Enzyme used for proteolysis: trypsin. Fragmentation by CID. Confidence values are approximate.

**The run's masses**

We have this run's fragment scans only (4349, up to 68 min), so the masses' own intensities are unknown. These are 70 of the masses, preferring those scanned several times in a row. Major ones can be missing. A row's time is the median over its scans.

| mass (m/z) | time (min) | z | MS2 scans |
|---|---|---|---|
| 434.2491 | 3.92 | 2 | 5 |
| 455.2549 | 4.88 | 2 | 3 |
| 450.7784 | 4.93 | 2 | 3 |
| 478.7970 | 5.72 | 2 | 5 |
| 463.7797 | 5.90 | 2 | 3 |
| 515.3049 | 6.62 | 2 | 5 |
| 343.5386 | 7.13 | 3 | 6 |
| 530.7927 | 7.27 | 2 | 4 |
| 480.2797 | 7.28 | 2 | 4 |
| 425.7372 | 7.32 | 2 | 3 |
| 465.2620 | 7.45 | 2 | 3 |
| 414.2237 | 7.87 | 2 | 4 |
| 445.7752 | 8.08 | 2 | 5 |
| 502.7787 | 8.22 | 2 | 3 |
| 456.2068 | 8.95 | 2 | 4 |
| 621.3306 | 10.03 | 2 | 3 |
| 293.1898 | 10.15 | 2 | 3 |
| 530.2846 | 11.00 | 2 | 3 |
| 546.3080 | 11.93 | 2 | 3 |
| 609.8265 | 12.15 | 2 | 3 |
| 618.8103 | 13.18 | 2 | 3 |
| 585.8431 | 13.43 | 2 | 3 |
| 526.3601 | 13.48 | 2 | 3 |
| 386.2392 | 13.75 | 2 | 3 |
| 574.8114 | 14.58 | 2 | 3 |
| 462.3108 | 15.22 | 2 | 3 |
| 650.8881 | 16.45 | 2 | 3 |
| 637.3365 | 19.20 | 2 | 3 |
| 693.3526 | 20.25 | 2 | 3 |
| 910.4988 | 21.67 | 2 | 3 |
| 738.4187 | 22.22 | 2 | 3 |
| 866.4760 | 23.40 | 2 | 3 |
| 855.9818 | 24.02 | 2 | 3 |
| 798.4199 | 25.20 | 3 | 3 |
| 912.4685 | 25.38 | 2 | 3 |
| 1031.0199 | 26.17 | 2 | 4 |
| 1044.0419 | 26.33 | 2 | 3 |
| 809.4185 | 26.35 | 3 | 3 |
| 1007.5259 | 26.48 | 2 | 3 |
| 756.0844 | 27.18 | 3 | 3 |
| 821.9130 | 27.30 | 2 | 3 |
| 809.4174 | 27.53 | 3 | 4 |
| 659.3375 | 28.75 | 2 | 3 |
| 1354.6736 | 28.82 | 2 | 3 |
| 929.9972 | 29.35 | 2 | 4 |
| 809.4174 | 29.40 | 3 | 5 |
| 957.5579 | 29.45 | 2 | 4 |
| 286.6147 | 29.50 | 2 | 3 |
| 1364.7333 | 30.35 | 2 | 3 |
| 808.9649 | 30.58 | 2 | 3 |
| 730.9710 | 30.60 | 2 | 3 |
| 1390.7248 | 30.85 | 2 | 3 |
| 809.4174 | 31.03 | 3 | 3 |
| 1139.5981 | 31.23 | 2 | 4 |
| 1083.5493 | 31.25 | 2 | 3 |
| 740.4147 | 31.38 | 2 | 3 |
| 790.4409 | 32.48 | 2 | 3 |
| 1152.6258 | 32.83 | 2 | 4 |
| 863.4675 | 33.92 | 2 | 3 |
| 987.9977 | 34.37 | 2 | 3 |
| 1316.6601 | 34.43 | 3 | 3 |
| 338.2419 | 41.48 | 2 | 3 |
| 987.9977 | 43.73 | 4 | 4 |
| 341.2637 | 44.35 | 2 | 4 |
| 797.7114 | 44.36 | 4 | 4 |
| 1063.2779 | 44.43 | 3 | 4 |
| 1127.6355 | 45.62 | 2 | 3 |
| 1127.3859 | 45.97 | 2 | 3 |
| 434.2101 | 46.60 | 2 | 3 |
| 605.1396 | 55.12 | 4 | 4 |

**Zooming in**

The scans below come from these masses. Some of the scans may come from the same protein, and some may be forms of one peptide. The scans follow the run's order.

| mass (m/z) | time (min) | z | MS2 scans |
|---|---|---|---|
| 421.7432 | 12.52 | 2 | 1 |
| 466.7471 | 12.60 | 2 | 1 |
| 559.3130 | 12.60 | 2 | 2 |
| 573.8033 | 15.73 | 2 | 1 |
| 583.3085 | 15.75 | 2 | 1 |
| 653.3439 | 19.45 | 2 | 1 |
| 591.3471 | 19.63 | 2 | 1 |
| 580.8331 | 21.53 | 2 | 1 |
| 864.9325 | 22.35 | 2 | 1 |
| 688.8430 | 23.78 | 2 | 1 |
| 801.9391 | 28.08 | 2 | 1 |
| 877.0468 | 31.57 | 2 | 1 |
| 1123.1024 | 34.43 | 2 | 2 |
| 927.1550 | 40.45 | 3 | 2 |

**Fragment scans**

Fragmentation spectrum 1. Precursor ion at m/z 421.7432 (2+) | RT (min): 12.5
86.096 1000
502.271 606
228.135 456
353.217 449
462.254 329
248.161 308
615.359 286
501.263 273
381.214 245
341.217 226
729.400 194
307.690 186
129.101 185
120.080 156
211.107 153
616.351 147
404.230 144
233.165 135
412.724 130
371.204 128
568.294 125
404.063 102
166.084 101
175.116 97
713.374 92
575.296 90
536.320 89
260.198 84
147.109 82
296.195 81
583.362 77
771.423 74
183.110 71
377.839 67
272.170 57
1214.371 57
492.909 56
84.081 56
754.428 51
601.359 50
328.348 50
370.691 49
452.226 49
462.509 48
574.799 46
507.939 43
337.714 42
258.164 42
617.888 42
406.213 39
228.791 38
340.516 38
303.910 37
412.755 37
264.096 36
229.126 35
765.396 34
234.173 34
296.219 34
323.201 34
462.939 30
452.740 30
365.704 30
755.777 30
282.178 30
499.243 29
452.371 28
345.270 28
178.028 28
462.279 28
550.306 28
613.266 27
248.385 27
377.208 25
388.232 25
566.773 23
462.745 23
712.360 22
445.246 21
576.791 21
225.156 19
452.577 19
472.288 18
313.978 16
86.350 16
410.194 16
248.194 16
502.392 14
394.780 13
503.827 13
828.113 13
Proposed peptides:
1. LNLGGNVR, probability 99%
Peak annotations:
y1: 175.12
y3: 388.23
y4: 445.25
y5: 502.27
y6: 615.36
y7: 729.40
b2: 228.14
b3: 341.22
y3-NH3: 371.20
y7-NH3: 712.36
b2-NH3: 211.11
b4-NH3: 381.21
imm(L/I): 86.10

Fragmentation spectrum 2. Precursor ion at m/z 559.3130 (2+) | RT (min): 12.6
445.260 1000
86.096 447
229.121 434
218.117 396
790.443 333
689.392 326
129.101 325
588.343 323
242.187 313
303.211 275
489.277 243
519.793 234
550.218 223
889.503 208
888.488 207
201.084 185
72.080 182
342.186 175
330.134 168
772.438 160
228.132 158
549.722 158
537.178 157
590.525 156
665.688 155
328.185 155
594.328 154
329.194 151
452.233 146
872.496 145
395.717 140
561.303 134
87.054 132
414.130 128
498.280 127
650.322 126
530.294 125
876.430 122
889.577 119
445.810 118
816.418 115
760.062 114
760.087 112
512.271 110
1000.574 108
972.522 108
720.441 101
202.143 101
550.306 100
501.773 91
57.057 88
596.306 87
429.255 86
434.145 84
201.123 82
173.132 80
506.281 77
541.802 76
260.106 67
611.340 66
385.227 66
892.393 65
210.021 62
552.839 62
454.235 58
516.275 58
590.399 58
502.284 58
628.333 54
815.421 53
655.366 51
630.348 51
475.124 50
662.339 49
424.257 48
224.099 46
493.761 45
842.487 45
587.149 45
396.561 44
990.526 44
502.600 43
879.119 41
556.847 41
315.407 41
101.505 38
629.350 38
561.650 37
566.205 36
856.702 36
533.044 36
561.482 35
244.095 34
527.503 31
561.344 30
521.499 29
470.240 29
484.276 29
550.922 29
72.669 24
Proposed peptides:
1. LDVTTVADRK, probability 99%
Peak annotations:
y2: 303.21
y4: 489.28
y5: 588.34
y6: 689.39
y7: 790.44
y7^2+: 395.72
y8: 889.50
y8^2+: 445.26
b2: 229.12
b3: 328.19
b6: 629.35
b8: 815.42
y1-H2O: 129.10
y7-H2O: 772.44
y8-NH3: 872.50
y9-H2O^2+: 493.76
b5-H2O: 512.27
b6-H2O: 611.34
a2: 201.12
precursor-H2O^2+: 550.31
imm(V): 72.08
imm(L/I): 86.10

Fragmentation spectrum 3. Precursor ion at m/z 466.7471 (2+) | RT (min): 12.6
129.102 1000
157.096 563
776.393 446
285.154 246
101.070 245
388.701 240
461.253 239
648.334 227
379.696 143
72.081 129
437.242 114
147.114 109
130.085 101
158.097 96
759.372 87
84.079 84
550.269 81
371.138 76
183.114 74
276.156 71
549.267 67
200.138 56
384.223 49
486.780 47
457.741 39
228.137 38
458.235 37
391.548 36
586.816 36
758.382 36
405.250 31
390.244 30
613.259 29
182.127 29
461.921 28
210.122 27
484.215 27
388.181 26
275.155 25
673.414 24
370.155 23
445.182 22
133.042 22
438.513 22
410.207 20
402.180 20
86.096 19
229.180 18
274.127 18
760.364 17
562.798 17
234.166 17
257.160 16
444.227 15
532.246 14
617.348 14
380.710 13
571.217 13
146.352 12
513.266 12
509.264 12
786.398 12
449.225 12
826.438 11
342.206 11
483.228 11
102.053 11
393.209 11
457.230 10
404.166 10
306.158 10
Proposed peptides:
1. GVQVC(cam)IEK, probability 95%
Peak annotations:
y1: 147.11
y2: 276.16
y4: 549.27
y5: 648.33
y6: 776.39
y6^2+: 388.70
b2: 157.10
b3: 285.15
b4: 384.22
y1-NH3: 130.09
y4-NH3: 532.25
y6-H2O: 758.38
y6-NH3: 759.37
y6-H2O^2+: 379.70
a2: 129.10
a3: 257.16
precursor-H2O^2+: 457.74
precursor-NH3^2+: 458.24
imm(V): 72.08
imm(L/I): 86.10
imm(Q): 101.07
imm(C(cam)): 133.04

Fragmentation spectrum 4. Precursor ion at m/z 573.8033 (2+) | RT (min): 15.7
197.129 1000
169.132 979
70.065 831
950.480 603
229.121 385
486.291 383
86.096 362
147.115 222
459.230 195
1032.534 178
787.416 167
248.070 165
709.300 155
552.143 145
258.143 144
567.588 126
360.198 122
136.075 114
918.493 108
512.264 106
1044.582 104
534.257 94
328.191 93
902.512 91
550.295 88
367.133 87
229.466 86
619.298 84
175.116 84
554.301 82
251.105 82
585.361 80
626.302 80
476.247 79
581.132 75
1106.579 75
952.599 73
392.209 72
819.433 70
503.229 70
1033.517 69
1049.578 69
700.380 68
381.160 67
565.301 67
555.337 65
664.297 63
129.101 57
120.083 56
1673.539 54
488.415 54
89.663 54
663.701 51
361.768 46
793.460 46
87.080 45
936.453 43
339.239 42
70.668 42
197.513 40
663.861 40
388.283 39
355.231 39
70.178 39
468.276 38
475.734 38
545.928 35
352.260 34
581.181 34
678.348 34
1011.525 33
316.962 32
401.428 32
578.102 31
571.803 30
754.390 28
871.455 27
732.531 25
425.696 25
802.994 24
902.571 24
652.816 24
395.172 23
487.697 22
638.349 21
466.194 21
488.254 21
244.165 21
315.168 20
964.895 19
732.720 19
Proposed peptides:
1. PVYSDVPIEK, probability 99%
Peak annotations:
y1: 147.12
y4: 486.29
y5: 585.36
y6: 700.38
y7: 787.42
y8: 950.48
b2: 197.13
b3: 360.20
b8: 871.46
y1-H2O: 129.10
y2-H2O: 258.14
y4-H2O: 468.28
y9-NH3: 1032.53
a2: 169.13
precursor-NH3^2+: 565.30
imm(P): 70.07
imm(L/I): 86.10
imm(Y): 136.08

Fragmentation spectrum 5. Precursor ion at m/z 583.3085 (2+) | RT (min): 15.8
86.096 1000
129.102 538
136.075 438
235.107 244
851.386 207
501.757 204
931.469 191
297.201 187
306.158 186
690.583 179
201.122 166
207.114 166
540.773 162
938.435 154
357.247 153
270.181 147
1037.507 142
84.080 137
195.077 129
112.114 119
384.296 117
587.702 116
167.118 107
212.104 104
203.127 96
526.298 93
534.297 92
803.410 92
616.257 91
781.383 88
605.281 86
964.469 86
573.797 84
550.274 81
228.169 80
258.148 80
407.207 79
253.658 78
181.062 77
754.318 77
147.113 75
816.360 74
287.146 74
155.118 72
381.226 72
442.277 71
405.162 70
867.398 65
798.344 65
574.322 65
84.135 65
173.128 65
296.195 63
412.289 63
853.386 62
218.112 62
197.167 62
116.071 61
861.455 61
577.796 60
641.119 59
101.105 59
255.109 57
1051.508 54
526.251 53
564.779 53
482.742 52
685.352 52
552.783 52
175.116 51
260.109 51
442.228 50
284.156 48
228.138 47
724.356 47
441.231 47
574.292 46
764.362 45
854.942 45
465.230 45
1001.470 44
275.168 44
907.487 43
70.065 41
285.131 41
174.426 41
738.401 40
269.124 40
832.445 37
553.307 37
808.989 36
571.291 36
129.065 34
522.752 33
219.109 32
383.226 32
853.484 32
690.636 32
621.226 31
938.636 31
Proposed peptides:
1. KVALTDMTMR, probability 99%
Peak annotations:
y1: 175.12
y2: 306.16
y3: 407.21
y6: 754.32
y7: 867.40
y8: 938.44
y9: 1037.51
b2: 228.17
b4: 412.29
a4: 384.30
precursor-H2O^2+: 574.29
imm(K-NH3): 84.08
imm(L/I): 86.10

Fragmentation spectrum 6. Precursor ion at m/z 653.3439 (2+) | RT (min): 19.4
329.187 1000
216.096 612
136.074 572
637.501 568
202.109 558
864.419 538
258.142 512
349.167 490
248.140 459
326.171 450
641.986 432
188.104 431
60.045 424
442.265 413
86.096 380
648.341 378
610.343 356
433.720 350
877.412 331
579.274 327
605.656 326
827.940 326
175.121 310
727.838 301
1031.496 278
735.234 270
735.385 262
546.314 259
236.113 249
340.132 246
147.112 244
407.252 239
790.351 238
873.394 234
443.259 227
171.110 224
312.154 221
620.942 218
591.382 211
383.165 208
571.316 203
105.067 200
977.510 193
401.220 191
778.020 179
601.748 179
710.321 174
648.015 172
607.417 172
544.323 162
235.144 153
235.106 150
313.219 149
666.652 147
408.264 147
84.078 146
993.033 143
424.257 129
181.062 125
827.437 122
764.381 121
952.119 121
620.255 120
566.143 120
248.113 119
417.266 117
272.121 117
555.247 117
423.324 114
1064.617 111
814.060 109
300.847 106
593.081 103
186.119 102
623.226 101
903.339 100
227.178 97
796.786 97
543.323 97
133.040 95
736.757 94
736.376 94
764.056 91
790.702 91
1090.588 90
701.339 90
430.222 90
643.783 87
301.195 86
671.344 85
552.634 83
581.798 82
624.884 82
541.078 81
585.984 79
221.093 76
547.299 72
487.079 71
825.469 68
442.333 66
Proposed peptides:
1. SQLLESTMQIR, probability 99%
Peak annotations:
y1: 175.12
y4: 547.30
y5: 648.34
y6: 735.39
y7: 864.42
y8: 977.51
y9: 1090.59
b2: 216.10
b3: 329.19
b4: 442.27
b5: 571.32
b3-NH3: 312.15
b4-H2O: 424.26
b8-NH3: 873.39
a1: 60.05
a2: 188.10
imm(L/I): 86.10

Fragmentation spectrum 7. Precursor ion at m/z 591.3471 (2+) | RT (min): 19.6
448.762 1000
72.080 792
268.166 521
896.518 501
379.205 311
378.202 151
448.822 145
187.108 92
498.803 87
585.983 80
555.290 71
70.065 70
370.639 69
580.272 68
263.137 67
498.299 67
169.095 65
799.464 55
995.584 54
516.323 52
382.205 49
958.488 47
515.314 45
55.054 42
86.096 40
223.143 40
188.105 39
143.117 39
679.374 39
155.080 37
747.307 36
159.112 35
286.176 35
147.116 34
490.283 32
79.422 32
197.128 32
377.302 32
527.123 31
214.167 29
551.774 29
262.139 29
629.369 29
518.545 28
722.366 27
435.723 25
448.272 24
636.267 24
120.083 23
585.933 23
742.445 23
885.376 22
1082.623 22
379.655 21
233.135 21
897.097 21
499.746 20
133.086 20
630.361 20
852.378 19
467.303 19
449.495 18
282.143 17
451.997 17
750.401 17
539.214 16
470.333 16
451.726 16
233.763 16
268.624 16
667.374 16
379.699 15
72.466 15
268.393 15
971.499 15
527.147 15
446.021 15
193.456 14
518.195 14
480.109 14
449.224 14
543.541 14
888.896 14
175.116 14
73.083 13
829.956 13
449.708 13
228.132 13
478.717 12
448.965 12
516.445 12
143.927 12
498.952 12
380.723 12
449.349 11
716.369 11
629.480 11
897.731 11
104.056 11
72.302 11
Proposed peptides:
1. VSVPGLNPISAK, probability 99%
Peak annotations:
y5: 515.31
y6: 629.37
y7: 742.45
y8: 799.46
y9: 896.52
y9^2+: 448.76
y10: 995.58
y10^2+: 498.30
y11: 1082.62
b2: 187.11
b3: 286.18
b7: 667.37
b2-H2O: 169.10
b3-H2O: 268.17
a2: 159.11
internal PG: 155.08
internal VP: 197.13
internal LN: 228.13
imm(P): 70.07
imm(V): 72.08
imm(L/I): 86.10
imm(V) 13C: 73.08

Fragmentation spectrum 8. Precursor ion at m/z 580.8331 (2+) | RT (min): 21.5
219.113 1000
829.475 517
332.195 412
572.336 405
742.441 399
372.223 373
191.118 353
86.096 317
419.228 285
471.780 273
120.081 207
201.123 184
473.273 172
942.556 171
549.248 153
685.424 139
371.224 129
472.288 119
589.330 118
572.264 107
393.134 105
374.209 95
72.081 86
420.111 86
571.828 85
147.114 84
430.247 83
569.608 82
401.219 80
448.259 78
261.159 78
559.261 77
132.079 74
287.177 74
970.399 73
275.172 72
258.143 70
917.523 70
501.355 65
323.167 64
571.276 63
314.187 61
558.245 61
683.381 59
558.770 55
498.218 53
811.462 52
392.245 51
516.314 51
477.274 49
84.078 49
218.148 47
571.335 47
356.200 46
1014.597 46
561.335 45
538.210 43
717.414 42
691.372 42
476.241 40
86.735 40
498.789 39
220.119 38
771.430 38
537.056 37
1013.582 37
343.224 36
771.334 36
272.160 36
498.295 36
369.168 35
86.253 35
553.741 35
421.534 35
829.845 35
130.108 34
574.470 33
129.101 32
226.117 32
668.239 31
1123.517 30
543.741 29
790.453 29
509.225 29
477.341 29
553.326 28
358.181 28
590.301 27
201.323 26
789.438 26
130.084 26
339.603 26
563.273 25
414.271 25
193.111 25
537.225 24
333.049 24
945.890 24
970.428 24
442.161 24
Proposed peptides:
1. FALSGIVTPGAK, probability 90%
Peak annotations:
y1: 147.11
y2: 218.15
y3: 275.17
y4: 372.22
y5: 473.27
y6: 572.34
y7: 685.42
y8: 742.44
y9: 829.48
y10: 942.56
y10^2+: 471.78
y11: 1013.58
b2: 219.11
b3: 332.20
b4: 419.23
b6: 589.33
b8: 789.44
y1-H2O: 129.10
y1-NH3: 130.08
y2-NH3: 201.12
y3-NH3: 258.14
y9-H2O: 811.46
y11-H2O^2+: 498.30
y11-NH3^2+: 498.79
b3-H2O: 314.19
b4-H2O: 401.22
b6-H2O: 571.34
b8-H2O: 771.43
a2: 191.12
a6: 561.34
precursor-H2O^2+: 571.83
internal PGA: 226.12
internal ALS: 272.16
imm(V): 72.08
imm(L/I): 86.10
imm(F): 120.08

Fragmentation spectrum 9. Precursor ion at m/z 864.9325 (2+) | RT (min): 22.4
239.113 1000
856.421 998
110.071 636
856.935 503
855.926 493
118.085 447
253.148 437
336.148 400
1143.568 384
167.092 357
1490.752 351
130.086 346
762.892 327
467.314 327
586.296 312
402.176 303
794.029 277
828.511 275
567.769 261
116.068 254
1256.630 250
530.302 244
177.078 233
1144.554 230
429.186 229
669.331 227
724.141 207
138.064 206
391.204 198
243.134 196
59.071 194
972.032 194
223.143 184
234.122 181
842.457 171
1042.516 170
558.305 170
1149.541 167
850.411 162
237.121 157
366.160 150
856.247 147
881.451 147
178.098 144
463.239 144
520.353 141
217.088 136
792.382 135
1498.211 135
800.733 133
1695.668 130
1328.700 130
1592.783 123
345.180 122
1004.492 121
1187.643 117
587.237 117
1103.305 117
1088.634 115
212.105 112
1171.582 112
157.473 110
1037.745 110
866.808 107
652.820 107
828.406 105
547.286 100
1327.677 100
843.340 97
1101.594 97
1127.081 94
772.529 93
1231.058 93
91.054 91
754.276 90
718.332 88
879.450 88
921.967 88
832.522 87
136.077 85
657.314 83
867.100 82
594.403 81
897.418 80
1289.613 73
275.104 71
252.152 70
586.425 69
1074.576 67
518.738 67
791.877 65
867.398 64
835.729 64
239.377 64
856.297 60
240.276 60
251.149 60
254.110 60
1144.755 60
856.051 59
Proposed peptides:
1. HTYAITYADLTANFK, probability 99%
Peak annotations:
y8: 879.45
y9: 1042.52
y10: 1143.57
y11: 1256.63
y12: 1327.68
y13: 1490.75
b2: 239.11
b3: 402.18
b5: 586.30
b7: 850.41
b9^2+: 518.74
b10: 1149.54
b14^2+: 791.88
y1-NH3: 130.09
y3-NH3: 391.20
b6-H2O: 669.33
a5: 558.31
precursor-H2O^2+: 855.93
precursor-NH3^2+: 856.42
imm(H): 110.07
imm(Y): 136.08

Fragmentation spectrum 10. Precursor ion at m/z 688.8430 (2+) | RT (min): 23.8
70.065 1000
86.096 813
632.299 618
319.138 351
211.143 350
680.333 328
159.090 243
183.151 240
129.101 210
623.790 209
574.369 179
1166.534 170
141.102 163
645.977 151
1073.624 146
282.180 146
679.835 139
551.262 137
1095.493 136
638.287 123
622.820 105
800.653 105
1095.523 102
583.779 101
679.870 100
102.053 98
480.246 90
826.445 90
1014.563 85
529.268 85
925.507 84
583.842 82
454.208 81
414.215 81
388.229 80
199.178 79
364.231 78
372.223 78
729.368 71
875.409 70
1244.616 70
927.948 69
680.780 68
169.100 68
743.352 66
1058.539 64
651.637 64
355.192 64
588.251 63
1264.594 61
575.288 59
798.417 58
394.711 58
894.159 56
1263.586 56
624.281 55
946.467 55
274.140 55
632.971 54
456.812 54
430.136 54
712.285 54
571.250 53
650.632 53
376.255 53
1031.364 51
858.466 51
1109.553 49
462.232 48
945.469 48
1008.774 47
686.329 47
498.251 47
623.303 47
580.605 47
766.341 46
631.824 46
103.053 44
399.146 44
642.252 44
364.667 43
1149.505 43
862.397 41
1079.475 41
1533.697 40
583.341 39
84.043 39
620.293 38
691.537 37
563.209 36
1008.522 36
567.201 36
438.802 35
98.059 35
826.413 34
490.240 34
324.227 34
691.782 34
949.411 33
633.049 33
Proposed peptides: unknown

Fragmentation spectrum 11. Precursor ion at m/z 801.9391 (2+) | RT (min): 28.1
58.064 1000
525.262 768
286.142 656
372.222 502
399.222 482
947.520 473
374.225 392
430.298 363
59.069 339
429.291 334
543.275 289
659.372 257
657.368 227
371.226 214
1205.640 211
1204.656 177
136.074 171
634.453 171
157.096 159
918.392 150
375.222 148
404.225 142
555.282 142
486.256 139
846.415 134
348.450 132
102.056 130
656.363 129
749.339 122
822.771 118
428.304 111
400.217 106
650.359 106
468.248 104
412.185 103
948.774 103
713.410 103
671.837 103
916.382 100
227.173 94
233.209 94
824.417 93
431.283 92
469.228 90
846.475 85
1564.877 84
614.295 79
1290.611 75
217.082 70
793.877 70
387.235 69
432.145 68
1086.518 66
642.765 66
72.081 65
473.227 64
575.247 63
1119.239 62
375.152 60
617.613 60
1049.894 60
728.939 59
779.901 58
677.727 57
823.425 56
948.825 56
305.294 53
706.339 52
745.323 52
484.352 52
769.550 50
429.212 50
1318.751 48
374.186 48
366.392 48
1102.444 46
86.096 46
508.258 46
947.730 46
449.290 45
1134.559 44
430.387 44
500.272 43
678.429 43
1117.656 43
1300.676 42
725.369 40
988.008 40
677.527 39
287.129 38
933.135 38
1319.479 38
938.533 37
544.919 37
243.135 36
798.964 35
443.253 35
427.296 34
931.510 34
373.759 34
Proposed peptides:
1. (carb)-LEISGLPENAYLLK, probability 40%
Peak annotations:
y8: 947.52
y11: 1204.66
y12^2+: 659.37
b1: 157.10
b2: 286.14
b3: 399.22
b4: 486.26
b5: 543.28
b6: 656.36
y12-H2O^2+: 650.36
b4-H2O: 468.25
b5-H2O: 525.26
a3: 371.23
internal PENA: 412.19
internal PENAY: 575.25
imm(L/I): 86.10
imm(E): 102.06
imm(Y): 136.07

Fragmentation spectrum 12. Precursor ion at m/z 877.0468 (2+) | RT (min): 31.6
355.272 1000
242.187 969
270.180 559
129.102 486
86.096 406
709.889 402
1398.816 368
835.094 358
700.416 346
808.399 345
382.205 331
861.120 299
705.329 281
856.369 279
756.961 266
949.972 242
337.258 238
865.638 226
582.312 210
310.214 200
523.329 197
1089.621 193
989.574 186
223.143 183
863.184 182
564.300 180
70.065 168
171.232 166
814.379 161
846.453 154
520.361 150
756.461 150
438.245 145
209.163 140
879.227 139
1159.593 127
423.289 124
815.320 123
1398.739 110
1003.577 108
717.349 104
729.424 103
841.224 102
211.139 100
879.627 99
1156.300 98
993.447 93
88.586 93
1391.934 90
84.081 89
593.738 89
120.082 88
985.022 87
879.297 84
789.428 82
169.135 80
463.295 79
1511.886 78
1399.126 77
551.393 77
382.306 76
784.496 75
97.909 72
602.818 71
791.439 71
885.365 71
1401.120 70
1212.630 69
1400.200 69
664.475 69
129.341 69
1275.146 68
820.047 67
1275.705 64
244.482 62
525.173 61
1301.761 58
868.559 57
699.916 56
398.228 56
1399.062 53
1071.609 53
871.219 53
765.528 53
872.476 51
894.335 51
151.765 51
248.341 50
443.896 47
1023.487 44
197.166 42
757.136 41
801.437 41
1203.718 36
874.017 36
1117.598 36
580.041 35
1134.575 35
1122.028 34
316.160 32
Proposed peptides:
1. IKLPVITIPEELFLK, probability 99%
Peak annotations:
y7^2+: 438.25
y9: 1089.62
y11: 1301.76
y12: 1398.82
y12^2+: 699.92
y13: 1511.89
y13^2+: 756.46
b2: 242.19
b3: 355.27
b5: 551.39
b6: 664.48
b7: 765.53
y1-H2O: 129.10
y9-H2O: 1071.61
b3-H2O: 337.26
internal LPV: 310.21
imm(P): 70.07
imm(K-NH3): 84.08
imm(L/I): 86.10
imm(F): 120.08
y13^2+ 13C: 756.96

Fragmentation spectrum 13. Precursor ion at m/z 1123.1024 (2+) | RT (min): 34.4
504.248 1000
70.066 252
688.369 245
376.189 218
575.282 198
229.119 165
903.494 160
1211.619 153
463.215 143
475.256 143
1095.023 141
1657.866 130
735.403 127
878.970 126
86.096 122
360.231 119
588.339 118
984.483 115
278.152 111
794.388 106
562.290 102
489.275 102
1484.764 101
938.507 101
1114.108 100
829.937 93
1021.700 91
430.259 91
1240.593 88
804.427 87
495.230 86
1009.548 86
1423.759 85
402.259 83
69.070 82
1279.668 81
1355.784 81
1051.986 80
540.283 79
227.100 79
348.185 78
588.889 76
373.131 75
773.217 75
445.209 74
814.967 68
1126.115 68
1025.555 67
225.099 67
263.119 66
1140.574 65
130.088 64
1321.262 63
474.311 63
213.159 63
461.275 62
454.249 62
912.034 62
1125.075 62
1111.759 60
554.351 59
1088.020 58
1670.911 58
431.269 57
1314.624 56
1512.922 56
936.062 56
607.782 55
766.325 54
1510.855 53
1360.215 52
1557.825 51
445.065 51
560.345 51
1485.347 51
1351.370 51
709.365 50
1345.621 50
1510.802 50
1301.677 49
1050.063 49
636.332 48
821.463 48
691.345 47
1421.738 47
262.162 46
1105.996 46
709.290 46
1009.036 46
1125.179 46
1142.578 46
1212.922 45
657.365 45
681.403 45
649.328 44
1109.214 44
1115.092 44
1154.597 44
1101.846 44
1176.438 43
Proposed peptides:
1. LDFLVFSVIADSHILAPEMK, probability 99%
Peak annotations:
y2: 278.15
y4: 504.25
y5: 575.28
y6: 688.37
y8: 938.51
y9: 1025.56
y10: 1140.57
y11: 1211.62
y13: 1423.76
y14: 1510.80
y15: 1657.87
y16^2+: 878.97
y18^2+: 1009.04
b2: 229.12
b3: 376.19
b4: 489.28
b5: 588.34
b6: 735.40
b14: 1557.83
b15: 1670.91
b19^2+: 1050.06
y1-NH3: 130.09
b7-H2O: 804.43
b8-H2O: 903.49
a3: 348.19
a4: 461.28
a5: 560.35
precursor-H2O^2+: 1114.11
internal LV: 213.16
internal SH: 225.10
internal PE: 227.10
internal FLV: 360.23
internal DFLV: 475.26
imm(P): 70.07
imm(L/I): 86.10

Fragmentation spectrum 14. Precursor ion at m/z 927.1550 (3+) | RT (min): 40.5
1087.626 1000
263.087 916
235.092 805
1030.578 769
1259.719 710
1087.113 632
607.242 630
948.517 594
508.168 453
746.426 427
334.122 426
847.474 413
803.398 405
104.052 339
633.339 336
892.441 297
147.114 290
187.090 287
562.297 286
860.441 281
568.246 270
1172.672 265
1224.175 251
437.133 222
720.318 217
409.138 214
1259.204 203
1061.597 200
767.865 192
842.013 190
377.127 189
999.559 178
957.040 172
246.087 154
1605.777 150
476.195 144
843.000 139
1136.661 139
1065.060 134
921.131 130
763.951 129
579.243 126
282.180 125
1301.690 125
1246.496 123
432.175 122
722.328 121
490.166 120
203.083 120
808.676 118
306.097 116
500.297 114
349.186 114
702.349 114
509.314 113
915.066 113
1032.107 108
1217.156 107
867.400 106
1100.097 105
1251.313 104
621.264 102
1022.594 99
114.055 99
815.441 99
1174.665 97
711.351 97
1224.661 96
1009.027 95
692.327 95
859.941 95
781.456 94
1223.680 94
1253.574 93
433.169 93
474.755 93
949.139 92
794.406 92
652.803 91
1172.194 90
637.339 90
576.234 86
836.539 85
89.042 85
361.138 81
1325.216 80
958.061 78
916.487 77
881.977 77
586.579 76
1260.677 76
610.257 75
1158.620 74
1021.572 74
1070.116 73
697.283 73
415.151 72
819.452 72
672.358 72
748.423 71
Proposed peptides:
1. MMACAVIFETRPALALITTIANVAMK, probability 99%
Peak annotations:
y1: 147.11
y3: 349.19
y5: 562.30
y6: 633.34
y7: 746.43
y8: 847.47
y9: 948.52
y9^2+: 474.76
y10: 1061.60
y11: 1174.67
y15^2+: 763.95
y16^2+: 842.01
y18^2+: 957.04
y19^2+: 1030.58
y20^2+: 1087.11
y21^2+: 1136.66
y22^2+: 1172.19
y23^2+: 1223.68
y24^2+: 1259.20
b2: 263.09
b3: 334.12
b4: 437.13
b5: 508.17
b6: 607.24
b7: 720.32
b8: 867.40
b11: 1253.57
b13^2+: 711.35
b15: 1605.78
b15^2+: 803.40
b16^2+: 859.94
b17^2+: 916.49
y19-H2O^2+: 1021.57
b5-H2O: 490.17
b15-H2O^2+: 794.41
b19-NH3^2+: 1009.03
b20-H2O^2+: 1065.06
a2: 235.09
a4: 409.14
a6: 579.24
a7: 692.33
internal MA: 203.08
internal PAL: 282.18
internal MACA: 377.13
imm(M): 104.05
y23^2+ 13C: 1224.18

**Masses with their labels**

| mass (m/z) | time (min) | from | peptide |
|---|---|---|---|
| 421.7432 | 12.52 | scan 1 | LNLGGNVR |
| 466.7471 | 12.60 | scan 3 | GVQVC(cam)IEK |
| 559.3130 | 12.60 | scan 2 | LDVTTVADRK |
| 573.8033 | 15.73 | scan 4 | PVYSDVPIEK |
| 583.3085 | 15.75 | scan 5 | KVALTDMTMR |
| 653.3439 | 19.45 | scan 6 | SQLLESTMQIR |
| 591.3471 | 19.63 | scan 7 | VSVPGLNPISAK |
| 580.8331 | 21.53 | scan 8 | FALSGIVTPGAK |
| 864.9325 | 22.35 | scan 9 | HTYAITYADLTANFK |
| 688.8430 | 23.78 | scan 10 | unlabelled |
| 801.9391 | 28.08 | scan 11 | (carb)-LEISGLPENAYLLK (only a guess) |
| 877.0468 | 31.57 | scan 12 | IKLPVITIPEELFLK |
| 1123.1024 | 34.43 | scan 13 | LDFLVFSVIADSHILAPEMK |
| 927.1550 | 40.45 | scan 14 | MMACAVIFETRPALALITTIANVAMK |